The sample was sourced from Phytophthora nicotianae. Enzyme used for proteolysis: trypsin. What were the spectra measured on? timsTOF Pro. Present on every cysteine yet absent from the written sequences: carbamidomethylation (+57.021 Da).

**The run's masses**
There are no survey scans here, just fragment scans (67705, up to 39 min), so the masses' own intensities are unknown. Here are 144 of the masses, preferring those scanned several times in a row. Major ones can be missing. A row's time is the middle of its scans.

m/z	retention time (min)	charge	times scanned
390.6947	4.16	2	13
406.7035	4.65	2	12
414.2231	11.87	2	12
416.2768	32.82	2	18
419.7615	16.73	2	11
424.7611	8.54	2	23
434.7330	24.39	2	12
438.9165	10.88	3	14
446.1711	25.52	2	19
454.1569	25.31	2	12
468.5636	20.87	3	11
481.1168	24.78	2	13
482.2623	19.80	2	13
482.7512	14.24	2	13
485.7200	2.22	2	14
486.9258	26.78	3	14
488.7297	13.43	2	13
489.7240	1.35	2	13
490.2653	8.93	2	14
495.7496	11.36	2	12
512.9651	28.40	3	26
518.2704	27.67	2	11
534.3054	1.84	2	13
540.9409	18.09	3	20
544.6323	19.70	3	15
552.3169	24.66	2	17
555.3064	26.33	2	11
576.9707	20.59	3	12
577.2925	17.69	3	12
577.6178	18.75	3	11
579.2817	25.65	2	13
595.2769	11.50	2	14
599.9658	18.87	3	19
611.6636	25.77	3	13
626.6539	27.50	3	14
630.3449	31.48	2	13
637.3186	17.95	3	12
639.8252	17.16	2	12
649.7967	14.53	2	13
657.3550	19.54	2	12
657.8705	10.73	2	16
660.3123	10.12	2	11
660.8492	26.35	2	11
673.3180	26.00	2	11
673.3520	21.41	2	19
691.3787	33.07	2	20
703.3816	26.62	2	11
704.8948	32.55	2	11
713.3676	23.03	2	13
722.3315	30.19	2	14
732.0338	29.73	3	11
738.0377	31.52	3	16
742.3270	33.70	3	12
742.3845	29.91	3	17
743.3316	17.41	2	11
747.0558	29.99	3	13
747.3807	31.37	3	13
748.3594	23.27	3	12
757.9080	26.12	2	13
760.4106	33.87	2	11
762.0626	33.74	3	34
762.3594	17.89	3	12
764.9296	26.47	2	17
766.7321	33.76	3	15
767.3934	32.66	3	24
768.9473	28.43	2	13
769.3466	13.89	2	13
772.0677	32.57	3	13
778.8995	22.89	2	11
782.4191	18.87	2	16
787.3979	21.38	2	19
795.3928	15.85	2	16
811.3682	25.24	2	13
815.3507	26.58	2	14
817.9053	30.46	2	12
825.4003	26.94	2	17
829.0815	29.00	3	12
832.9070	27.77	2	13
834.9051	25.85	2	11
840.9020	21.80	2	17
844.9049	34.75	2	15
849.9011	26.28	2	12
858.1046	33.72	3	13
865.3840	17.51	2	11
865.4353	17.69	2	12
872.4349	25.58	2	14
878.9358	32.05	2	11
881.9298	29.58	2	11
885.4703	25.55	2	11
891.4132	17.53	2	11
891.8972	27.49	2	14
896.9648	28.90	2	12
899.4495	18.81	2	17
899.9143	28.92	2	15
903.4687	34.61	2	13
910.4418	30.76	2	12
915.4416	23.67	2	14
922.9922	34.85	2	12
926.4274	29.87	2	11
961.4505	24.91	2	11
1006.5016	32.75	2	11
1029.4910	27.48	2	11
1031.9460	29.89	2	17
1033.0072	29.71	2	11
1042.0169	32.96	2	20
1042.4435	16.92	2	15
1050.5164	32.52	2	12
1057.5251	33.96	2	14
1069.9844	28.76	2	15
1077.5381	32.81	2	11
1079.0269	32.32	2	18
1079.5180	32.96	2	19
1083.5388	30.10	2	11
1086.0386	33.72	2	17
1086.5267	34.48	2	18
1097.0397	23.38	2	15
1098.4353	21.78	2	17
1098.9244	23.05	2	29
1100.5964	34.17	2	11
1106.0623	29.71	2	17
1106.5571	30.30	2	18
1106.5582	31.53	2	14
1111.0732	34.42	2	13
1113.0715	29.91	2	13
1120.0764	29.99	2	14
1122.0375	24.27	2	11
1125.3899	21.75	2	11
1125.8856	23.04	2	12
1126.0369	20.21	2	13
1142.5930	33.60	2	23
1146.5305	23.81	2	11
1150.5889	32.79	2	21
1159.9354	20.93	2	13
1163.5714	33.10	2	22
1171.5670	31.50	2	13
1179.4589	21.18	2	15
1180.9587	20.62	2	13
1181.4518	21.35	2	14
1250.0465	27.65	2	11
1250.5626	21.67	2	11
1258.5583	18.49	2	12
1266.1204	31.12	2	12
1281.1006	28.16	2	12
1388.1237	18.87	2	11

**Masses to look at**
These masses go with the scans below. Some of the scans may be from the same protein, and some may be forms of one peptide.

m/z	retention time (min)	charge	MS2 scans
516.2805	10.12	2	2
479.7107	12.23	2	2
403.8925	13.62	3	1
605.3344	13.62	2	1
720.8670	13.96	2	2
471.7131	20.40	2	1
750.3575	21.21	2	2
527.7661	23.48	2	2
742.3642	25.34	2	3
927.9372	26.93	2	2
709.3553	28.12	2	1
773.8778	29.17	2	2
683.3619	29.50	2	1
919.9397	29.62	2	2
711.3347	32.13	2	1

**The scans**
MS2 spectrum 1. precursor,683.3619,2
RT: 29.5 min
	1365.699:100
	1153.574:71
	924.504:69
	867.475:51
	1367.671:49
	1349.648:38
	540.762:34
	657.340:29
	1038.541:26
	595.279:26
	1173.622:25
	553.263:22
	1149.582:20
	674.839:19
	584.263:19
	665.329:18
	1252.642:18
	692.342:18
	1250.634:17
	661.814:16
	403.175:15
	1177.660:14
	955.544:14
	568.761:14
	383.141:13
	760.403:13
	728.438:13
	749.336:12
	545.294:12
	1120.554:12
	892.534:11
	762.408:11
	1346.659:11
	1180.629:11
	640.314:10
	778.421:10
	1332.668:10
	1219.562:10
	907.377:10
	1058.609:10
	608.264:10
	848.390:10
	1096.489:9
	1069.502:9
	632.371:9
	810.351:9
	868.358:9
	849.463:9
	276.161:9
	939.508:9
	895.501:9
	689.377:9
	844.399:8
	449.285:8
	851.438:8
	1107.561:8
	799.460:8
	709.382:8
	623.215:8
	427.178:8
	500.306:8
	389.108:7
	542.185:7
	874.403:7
Candidate: LVDNGPIAFYTR - firm, 99%
From: Plastocyanin-like domain-containing protein (L914_17392, W2MHI6)
Fragment ions: 657.340: y5; 867.475: y7; 924.504: y8; 1038.541: y9; 1153.574: y10; 1252.642: y11; 709.382: b7; 640.314: y5-NH3; 849.463: y7-H2O; 762.408: b8-H2O; 1173.622: b11-H2O

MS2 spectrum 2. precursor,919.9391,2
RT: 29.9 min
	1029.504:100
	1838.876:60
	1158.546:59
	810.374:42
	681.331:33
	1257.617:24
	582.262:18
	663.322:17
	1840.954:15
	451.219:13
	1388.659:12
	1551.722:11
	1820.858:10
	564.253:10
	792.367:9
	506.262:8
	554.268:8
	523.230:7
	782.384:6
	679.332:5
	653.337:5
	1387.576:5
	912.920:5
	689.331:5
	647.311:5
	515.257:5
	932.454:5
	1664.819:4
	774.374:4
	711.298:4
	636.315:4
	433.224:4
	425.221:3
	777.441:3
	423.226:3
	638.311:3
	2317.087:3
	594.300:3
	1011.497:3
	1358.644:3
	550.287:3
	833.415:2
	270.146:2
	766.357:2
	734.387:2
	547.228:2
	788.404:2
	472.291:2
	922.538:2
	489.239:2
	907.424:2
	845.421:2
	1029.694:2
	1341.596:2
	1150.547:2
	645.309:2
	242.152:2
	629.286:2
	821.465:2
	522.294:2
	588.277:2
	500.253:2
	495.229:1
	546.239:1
Candidate: SSLYMVEPSGVTYSYR - firm, 99%
From: Proteasome subunit alpha type-3 (AM587_10014140, W2GAZ9)
Fragment ions: 425.221: y3; 588.277: y4; 689.331: y5; 788.404: y6; 845.421: y7; 932.454: y8; 1029.504: y9; 515.257: y9++; 1158.546: y10; 1257.617: y11; 1388.659: y12; 1551.722: y13; 1664.819: y14; 451.219: b4; 582.262: b5; 681.331: b6; 810.374: b7; 907.424: b8; 1150.547: b11; 1011.497: y9-H2O; 270.146: b3-H2O; 564.253: b5-H2O; 663.322: b6-H2O; 792.367: b7-H2O; 423.226: a4; 554.268: a5; 653.337: a6; 782.384: a7; 1838.876: prec; 495.229: internal SLYM

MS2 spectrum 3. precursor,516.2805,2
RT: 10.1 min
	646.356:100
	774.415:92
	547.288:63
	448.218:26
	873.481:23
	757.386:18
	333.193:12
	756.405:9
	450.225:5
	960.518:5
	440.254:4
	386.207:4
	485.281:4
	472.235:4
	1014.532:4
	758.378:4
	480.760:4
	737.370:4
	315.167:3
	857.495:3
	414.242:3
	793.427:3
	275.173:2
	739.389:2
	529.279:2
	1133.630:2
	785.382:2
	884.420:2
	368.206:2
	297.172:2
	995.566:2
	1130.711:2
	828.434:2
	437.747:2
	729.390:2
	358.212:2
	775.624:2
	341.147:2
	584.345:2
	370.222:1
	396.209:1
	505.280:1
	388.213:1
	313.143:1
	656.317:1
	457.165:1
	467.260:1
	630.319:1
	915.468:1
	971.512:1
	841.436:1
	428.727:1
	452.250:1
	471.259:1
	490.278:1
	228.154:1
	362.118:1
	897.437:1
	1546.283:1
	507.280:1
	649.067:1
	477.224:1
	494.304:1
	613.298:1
Candidate: ASVQVVDGTR - firm, 98%
From: Uncharacterized protein (AM587_10009361, W2KWL8)
Fragment ions: 333.193: y3; 448.218: y4; 547.288: y5; 646.356: y6; 774.415: y7; 873.481: y8; 960.518: y9; 480.760: y9++; 386.207: b4; 485.281: b5; 584.345: b6; 529.279: y5-H2O; 315.167: y6-NH3++; 756.405: y7-H2O; 757.386: y7-NH3; 467.260: b5-H2O; 358.212: a4; 507.280: prec-H2O++

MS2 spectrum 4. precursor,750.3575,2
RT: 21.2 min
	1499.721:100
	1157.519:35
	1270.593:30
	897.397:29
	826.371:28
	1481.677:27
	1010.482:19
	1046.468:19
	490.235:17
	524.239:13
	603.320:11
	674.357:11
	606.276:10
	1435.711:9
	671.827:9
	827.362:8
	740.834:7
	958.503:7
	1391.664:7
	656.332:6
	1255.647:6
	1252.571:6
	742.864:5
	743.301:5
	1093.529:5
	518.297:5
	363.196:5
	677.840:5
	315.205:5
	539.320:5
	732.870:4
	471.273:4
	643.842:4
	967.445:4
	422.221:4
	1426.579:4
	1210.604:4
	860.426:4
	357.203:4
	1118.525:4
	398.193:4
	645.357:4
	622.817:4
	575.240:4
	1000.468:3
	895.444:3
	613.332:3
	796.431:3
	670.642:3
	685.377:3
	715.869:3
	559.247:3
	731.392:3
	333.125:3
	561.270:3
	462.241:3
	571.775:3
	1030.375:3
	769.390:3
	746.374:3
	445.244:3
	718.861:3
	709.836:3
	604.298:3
Candidate: GTAIM[Oxidation]LAGYDQDTK - firm, 99%
From: Proteasome subunit alpha type-3 (AM587_10014140, W2GAZ9)
Fragment ions: 606.276: y5; 897.397: y8; 1010.482: y9; 1157.519: y10; 1270.593: y11; 490.235: b5; 603.320: b6; 674.357: b7; 539.320: b6-CH4SO; 462.241: a5

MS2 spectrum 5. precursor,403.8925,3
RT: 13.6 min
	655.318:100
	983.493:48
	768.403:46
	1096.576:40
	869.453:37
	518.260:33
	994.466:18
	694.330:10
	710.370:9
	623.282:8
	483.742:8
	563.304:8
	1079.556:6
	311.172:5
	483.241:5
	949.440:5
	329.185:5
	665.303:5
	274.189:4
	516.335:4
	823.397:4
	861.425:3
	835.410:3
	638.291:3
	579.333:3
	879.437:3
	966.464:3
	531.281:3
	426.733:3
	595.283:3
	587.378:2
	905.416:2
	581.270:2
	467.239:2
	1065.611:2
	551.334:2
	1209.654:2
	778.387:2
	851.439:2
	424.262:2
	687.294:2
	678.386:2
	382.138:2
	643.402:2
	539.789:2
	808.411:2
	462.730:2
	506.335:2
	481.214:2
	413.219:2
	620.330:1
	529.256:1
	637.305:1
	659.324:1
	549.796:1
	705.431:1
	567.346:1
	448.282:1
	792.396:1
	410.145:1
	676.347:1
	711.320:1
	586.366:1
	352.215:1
Candidate: ILNTLHDEVR - firm, 99%
From: Proteasome subunit alpha type-3 (AM587_10014140, W2GAZ9)
Fragment ions: 274.189: y2; 518.260: y4; 655.318: y5; 768.403: y6; 869.453: y7; 983.493: y8; 1096.576: y9; 637.305: y5-H2O; 638.291: y5-NH3; 851.439: y7-H2O; 966.464: y8-NH3; 483.241: y8-H2O++; 483.742: y8-NH3++; 1079.556: y9-NH3; 539.789: y9-H2O++; 424.262: b4-H2O; 311.172: internal LNT-H2O; 329.185: internal LNT; 382.138: internal HDE

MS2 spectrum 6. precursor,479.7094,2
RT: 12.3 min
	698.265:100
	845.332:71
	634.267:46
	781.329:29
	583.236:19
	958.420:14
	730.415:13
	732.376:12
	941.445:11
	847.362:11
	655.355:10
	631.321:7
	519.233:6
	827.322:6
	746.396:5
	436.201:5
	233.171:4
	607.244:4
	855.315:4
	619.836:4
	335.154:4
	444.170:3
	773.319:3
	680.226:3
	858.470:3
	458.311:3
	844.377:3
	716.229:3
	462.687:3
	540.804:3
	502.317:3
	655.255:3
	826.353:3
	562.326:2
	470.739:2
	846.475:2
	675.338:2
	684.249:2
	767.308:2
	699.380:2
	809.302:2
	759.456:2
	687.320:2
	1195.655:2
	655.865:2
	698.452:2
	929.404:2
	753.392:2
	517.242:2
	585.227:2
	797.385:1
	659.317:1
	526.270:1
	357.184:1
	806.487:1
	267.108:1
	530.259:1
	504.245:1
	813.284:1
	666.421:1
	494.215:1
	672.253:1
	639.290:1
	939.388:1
Candidate: LFDM[Oxidation]TCR - firm, 99%
From: Proteasome subunit alpha type-3 (AM587_10014140, W2GAZ9)
Fragment ions: 335.154: y2; 436.201: y3; 583.236: y4; 698.265: y5; 845.332: y6; 634.267: y5-CH4SO; 827.322: y6-H2O; 958.420: prec

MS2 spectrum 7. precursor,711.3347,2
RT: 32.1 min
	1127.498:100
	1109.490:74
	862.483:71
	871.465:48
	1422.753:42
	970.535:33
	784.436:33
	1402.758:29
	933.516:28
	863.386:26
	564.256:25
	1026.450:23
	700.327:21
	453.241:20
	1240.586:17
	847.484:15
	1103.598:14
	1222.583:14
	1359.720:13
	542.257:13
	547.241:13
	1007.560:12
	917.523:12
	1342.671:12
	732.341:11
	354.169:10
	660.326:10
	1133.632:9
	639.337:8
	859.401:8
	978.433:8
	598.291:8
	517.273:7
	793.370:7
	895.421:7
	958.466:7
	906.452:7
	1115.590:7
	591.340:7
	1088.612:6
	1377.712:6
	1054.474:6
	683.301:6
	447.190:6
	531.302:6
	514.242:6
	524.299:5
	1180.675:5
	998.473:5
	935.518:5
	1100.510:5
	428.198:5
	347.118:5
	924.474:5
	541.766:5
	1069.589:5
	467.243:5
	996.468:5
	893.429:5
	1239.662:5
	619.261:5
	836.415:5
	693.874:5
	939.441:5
Candidate: MGQFVHYYTLY - firm, 99%
From: Proteasome subunit alpha type-3 (AM587_10014140, W2GAZ9)
Fragment ions: 859.401: y6; 958.466: y7; 700.327: b6; 863.386: b7; 1026.450: b8; 1127.498: b9; 564.256: b9++; 1240.586: b10; 683.301: b6-NH3; 1109.490: b9-H2O; 1222.583: b10-H2O

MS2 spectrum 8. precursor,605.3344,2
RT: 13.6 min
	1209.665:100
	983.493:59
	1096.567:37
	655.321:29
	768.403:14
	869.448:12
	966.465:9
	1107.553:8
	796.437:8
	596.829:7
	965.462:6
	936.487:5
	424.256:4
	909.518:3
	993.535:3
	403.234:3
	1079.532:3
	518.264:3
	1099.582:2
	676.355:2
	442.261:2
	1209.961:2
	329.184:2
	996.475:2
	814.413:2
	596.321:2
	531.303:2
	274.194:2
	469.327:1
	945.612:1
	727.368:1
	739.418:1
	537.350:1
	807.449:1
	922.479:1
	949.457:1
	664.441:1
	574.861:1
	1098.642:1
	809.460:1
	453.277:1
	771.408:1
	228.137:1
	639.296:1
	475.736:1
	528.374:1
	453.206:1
Same neutral mass as scan 5, at another charge and at about the same time. The peaks in common include that scan's y2, y4, y5, y6, y7, y8 and y9.
Candidate: ILNTLHDEVR - firm, 99%
From: Proteasome subunit alpha type-3 (AM587_10014140, W2GAZ9)
Fragment ions: 274.194: y2; 403.234: y3; 518.264: y4; 655.321: y5; 768.403: y6; 869.448: y7; 983.493: y8; 1096.567: y9; 442.261: b4; 807.449: b7; 936.487: b8; 965.462: y8-H2O; 966.465: y8-NH3; 1079.532: y9-NH3; 424.256: b4-H2O; 537.350: b5-H2O; 596.321: prec-H2O++; 596.829: prec-NH3++; 1209.665: prec; 228.137: internal LN; 329.184: internal LNT

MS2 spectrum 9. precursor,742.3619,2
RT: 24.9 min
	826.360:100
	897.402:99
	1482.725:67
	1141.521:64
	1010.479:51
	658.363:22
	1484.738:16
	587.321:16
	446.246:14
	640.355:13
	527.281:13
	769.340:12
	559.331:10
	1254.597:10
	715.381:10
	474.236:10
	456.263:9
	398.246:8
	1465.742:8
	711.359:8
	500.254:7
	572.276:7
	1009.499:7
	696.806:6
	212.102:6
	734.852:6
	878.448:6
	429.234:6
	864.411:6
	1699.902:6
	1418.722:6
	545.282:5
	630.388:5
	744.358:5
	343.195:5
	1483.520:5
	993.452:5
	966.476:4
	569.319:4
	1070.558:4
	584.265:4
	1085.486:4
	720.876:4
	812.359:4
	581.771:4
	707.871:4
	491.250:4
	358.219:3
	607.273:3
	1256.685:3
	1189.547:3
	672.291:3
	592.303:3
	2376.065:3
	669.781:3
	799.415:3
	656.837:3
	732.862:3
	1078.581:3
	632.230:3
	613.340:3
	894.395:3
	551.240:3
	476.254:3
Compared with scan 4, the neutral mass is about 15.99 Da lighter. Shared peaks include scan 4's y8 and y9. Shifted by that mass: scan 4's b5 to 474.236, b6 to 587.321, b7 to 658.363, y10 to 1141.521, y11 to 1254.597.
Candidate: GTAIMLAGYDQDTK - firm, 99%
From: Proteasome subunit alpha type-3 (AM587_10014140, W2GAZ9)
Fragment ions: 491.250: y4; 769.340: y6; 826.360: y7; 897.402: y8; 1010.479: y9; 1141.521: y10; 1254.597: y11; 343.195: b4; 474.236: b5; 587.321: b6; 658.363: b7; 715.381: b8; 878.448: b9; 993.452: b10; 212.102: b3-H2O; 569.319: b6-H2O; 640.355: b7-H2O; 446.246: a5; 559.331: a6; 358.219: internal IML

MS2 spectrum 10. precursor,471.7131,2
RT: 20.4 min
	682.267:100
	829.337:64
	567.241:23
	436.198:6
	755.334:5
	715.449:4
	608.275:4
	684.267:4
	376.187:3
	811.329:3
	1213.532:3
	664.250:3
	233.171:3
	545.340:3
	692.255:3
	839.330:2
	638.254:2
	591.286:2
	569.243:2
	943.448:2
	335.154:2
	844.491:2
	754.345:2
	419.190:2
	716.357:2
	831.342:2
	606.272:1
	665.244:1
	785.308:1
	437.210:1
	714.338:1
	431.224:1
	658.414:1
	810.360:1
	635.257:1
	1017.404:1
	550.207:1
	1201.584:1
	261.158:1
Compared with scan 6, this peptide measures about 15.99 Da lighter. Shared peaks include that scan's y2 and y3. Shifted by that mass: scan 6's y4 to 567.241, y5 to 682.267, y6 to 829.337.
Candidate: LFDMTCR - firm, 99%
From: Proteasome subunit alpha type-3 (AM587_10014140, W2GAZ9)
Fragment ions: 335.154: y2; 436.198: y3; 567.241: y4; 682.267: y5; 829.337: y6; 261.158: b2; 376.187: b3; 608.275: b5; 550.207: y4-NH3; 664.250: y5-H2O; 665.244: y5-NH3; 811.329: y6-H2O

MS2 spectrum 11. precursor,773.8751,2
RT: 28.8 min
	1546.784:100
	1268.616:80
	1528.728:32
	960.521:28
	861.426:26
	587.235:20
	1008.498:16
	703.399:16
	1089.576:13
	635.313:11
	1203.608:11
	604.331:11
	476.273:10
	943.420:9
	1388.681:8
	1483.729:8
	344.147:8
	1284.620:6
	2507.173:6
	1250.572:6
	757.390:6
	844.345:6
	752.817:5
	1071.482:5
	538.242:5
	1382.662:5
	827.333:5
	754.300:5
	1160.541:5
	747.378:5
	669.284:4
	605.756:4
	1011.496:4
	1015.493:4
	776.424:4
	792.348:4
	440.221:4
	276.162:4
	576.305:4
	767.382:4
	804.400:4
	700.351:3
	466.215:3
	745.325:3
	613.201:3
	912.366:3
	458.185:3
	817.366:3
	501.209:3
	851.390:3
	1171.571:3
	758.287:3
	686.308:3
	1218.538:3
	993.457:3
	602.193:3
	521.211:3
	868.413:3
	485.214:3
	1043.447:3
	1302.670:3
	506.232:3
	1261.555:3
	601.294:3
Candidate: DEVNEWAVQSIKE - firm, 99%
From: Proteasome subunit alpha type-3 (AM587_10014140, W2GAZ9)
Fragment ions: 476.273: y4; 604.331: y5; 703.399: y6; 960.521: y8; 1089.576: y9; 1203.608: y10; 1302.670: y11; 344.147: b3; 458.185: b4; 587.235: b5; 844.345: b7; 943.420: b8; 1071.482: b9; 700.351: b12++; 827.333: b7-NH3; 1382.662: b12-NH3; 501.209: internal NEWA

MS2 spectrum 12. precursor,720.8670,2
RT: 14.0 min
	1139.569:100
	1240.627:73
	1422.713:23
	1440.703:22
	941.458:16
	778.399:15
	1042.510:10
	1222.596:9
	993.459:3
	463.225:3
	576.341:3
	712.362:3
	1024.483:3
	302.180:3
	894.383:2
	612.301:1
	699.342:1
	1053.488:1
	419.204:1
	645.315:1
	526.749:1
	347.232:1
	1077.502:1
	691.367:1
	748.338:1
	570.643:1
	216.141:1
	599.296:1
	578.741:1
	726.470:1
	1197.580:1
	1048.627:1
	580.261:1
Candidate: TVTPTYSDSAATVK - firm, 99%
From: Uncharacterized protein (AM587_10009361, W2KWL8)
Fragment ions: 347.232: y3; 576.341: y6; 691.367: y7; 778.399: y8; 941.458: y9; 1042.510: y10; 1139.569: y11; 1240.627: y12; 1222.596: y12-H2O; 612.301: y12-NH3++; 712.362: prec-NH3++; 463.225: internal TPTY

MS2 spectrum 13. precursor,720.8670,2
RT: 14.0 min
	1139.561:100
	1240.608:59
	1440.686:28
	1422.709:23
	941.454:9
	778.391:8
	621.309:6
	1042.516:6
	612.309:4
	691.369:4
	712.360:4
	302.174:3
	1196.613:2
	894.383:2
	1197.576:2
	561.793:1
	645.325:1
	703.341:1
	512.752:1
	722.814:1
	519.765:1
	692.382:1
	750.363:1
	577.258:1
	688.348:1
Same precursor as scan 12 and at about the same time. The peaks in common include that scan's y7, y8, y9, y10, y11 and y12.
Candidate: TVTPTYSDSAATVK - good, 90%
From: Uncharacterized protein (AM587_10009361, W2KWL8)
Fragment ions: 691.369: y7; 778.391: y8; 941.454: y9; 1042.516: y10; 1139.561: y11; 1240.608: y12; 302.174: b3; 750.363: b7; 512.752: y10-H2O++; 645.325: b6-H2O; 712.360: prec-NH3++

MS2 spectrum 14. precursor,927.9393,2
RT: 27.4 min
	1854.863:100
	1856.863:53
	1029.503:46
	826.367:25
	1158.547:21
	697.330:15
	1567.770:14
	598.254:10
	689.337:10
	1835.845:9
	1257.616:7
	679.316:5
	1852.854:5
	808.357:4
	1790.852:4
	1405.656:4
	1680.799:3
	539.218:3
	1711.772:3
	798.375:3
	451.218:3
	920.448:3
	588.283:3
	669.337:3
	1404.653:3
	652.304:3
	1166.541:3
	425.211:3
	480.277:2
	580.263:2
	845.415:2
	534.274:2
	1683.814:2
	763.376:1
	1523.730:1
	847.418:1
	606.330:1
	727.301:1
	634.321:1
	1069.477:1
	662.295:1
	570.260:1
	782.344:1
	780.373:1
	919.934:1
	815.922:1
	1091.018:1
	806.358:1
Relative to scan 2, the neutral mass is about 16.00 Da heavier. Shared peaks include scan 2's b4, y3, y4, y5, y7, y9, y10 and y11. Moved by the same mass: that scan's b5 to 598.254, b6 to 697.330, b7 to 826.367, b11 to 1166.541, y12 to 1404.653.
Candidate: SSLYM[Oxidation]VEPSGVTYSYR - firm, 99%
From: Proteasome subunit alpha type-3 (AM587_10014140, W2GAZ9)
Fragment ions: 425.211: y3; 588.283: y4; 689.337: y5; 845.415: y7; 1029.503: y9; 1158.547: y10; 1257.616: y11; 1404.653: y12; 1680.799: y14; 451.218: b4; 598.254: b5; 697.330: b6; 826.367: b7; 1166.541: b11; 570.260: y4-H2O; 679.316: b6-H2O; 808.357: b7-H2O; 798.375: a7; 1854.863: prec; 539.218: internal YM[Oxidation]VE; 1405.656: y12 isotope

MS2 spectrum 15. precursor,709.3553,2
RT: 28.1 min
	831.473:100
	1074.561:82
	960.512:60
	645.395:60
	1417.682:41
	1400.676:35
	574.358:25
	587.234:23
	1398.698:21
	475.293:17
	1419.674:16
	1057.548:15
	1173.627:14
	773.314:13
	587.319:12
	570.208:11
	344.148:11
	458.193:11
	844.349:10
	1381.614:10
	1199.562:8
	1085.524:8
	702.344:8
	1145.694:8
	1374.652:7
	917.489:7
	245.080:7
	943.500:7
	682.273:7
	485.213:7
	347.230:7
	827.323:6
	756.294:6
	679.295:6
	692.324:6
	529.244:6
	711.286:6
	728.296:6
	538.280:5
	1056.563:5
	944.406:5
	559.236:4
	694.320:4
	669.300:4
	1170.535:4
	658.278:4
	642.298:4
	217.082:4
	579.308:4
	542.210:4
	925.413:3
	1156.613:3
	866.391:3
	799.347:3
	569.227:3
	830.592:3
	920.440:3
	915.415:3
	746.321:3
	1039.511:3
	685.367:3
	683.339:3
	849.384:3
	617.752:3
Relative to scan 11, the neutral mass is about 129.04 Da lighter. Shared peaks include that scan's b3, b4, b5 and b7. Moved by the same mass: that scan's y4 to 347.230 (y3 here), y5 to 475.293 (y4 here), y6 to 574.358 (y5 here), y8 to 831.473 (y7 here), y10 to 1074.561 (y9 here).
Candidate: DEVNEWAVQSIK - firm, 99%
From: Proteasome subunit alpha type-3 (AM587_10014140, W2GAZ9)
Fragment ions: 347.230: y3; 475.293: y4; 574.358: y5; 645.395: y6; 831.473: y7; 960.512: y8; 1074.561: y9; 1173.627: y10; 587.319: y10++; 245.080: b2; 344.148: b3; 458.193: b4; 587.234: b5; 773.314: b6; 844.349: b7; 943.500: y8-NH3; 1056.563: y9-H2O; 1057.548: y9-NH3; 1156.613: y10-NH3; 569.227: b5-H2O; 570.208: b5-NH3; 756.294: b6-NH3; 827.323: b7-NH3; 925.413: b8-H2O; 217.082: a2; 559.236: a5; 529.244: internal VNEW

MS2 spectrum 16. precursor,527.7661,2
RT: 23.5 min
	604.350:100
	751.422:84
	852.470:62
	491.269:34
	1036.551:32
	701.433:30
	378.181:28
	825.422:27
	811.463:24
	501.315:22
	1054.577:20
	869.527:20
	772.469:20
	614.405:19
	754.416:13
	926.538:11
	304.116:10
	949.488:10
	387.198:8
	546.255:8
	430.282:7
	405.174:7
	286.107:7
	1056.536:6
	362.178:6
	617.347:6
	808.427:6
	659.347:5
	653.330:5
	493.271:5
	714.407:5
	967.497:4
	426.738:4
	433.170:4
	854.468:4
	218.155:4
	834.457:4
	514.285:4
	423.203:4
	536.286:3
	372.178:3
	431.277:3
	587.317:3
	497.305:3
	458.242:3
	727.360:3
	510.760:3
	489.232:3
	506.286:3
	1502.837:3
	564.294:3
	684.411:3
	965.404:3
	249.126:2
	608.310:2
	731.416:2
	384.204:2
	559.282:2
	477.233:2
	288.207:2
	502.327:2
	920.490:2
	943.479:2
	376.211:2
Candidate: SDTFLICAK - firm, 99%
From: Uncharacterized protein (AM587_10009361, W2KWL8)
Fragment ions: 378.181: y3; 491.269: y4; 604.350: y5; 751.422: y6; 376.211: y6++; 852.470: y7; 426.738: y7++; 967.497: y8; 304.116: b3; 834.457: y7-H2O; 949.488: y8-H2O; 286.107: b3-H2O; 433.170: b4-H2O; 546.255: b5-H2O; 659.347: b6-H2O; 249.126: internal TF; 458.242: internal LICA

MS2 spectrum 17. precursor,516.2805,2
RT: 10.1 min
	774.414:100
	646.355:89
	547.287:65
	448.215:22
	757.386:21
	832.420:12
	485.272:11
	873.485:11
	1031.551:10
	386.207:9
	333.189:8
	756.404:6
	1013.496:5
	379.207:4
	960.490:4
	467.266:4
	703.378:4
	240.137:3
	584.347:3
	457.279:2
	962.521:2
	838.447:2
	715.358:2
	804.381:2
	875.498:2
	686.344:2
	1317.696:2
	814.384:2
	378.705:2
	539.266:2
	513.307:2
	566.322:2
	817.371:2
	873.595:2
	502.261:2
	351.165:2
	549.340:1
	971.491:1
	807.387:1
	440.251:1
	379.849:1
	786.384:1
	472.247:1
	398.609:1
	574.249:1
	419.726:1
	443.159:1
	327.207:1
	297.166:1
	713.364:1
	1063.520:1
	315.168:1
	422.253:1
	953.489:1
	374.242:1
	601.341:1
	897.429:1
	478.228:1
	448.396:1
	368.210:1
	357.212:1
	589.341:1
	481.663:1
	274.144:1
Same precursor as scan 3 and at about the same time. Recurring here: scan 3's b5, b6, y3, y4, y5, y6, y7 and y8.
Candidate: ASVQVVDGTR - firm, 99%
From: Uncharacterized protein (AM587_10009361, W2KWL8)
Fragment ions: 333.189: y3; 448.215: y4; 547.287: y5; 274.144: y5++; 646.355: y6; 774.414: y7; 873.485: y8; 386.207: b4; 485.272: b5; 584.347: b6; 315.168: y6-NH3++; 756.404: y7-H2O; 757.386: y7-NH3; 378.705: y7-H2O++; 472.247: y9-NH3++; 240.137: b3-H2O; 467.266: b5-H2O; 566.322: b6-H2O; 457.279: a5; 1031.551: prec; 327.207: internal VQV

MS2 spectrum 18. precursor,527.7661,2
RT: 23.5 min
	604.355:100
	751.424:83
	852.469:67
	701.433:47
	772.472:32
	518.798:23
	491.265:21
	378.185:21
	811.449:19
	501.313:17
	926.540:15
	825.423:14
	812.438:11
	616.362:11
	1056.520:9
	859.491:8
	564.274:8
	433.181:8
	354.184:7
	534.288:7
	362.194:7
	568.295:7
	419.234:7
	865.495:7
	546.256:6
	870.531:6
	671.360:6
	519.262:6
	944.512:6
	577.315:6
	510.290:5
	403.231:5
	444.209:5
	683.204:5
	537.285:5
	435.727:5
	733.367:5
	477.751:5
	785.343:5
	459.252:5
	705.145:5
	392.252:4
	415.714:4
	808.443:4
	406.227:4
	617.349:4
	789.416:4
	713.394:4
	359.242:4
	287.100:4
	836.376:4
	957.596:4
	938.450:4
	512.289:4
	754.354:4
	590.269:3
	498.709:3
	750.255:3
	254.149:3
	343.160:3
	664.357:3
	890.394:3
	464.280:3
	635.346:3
The same precursor as scan 16 and at about the same time. Shared peaks include that scan's y3, y4, y5, y6 and y7.
Candidate: SDTFLICAK - firm, 99%
From: Uncharacterized protein (AM587_10009361, W2KWL8)
Fragment ions: 378.185: y3; 491.265: y4; 604.355: y5; 751.424: y6; 852.469: y7; 564.274: b5; 433.181: b4-H2O; 546.256: b5-H2O; 519.262: prec-NH3++

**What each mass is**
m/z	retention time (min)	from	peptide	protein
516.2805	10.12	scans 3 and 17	ASVQVVDGTR	Uncharacterized protein (W2KWL8)
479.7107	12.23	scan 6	LFDM[Oxidation]TCR	Proteasome subunit alpha type-3 (W2GAZ9)
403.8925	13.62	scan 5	ILNTLHDEVR	Proteasome subunit alpha type-3 (W2GAZ9)
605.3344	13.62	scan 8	ILNTLHDEVR	Proteasome subunit alpha type-3 (W2GAZ9)
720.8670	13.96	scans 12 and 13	TVTPTYSDSAATVK	Uncharacterized protein (W2KWL8)
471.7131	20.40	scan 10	LFDMTCR	Proteasome subunit alpha type-3 (W2GAZ9)
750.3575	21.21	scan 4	GTAIM[Oxidation]LAGYDQDTK	Proteasome subunit alpha type-3 (W2GAZ9)
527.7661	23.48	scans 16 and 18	SDTFLICAK	Uncharacterized protein (W2KWL8)
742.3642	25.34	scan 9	GTAIMLAGYDQDTK	Proteasome subunit alpha type-3 (W2GAZ9)
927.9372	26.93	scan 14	SSLYM[Oxidation]VEPSGVTYSYR	Proteasome subunit alpha type-3 (W2GAZ9)
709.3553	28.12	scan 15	DEVNEWAVQSIK	Proteasome subunit alpha type-3 (W2GAZ9)
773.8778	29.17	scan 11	DEVNEWAVQSIKE	Proteasome subunit alpha type-3 (W2GAZ9)
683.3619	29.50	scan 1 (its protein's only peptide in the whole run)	LVDNGPIAFYTR	Plastocyanin-like domain-containing protein (W2MHI6) (rests on one peptide)
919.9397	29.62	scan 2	SSLYMVEPSGVTYSYR	Proteasome subunit alpha type-3 (W2GAZ9)
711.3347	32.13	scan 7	MGQFVHYYTLY	Proteasome subunit alpha type-3 (W2GAZ9)

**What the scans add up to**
- Scans 2, 4, 5, 6, 7, 8, 9, 10, 11, 14 and 15: 7 peptides of Proteasome subunit alpha type-3 (AM587_10014140, W2GAZ9). These scans cover residues 116-126, 133-146, 148-163, 183-189, 198-207 and 234-246 of its 258 residues.
- Scans 3, 12, 13, 16, 17 and 18: 3 peptides of Uncharacterized protein (AM587_10009361, W2KWL8). These scans cover residues 122-144 and 212-221 of its 330 residues.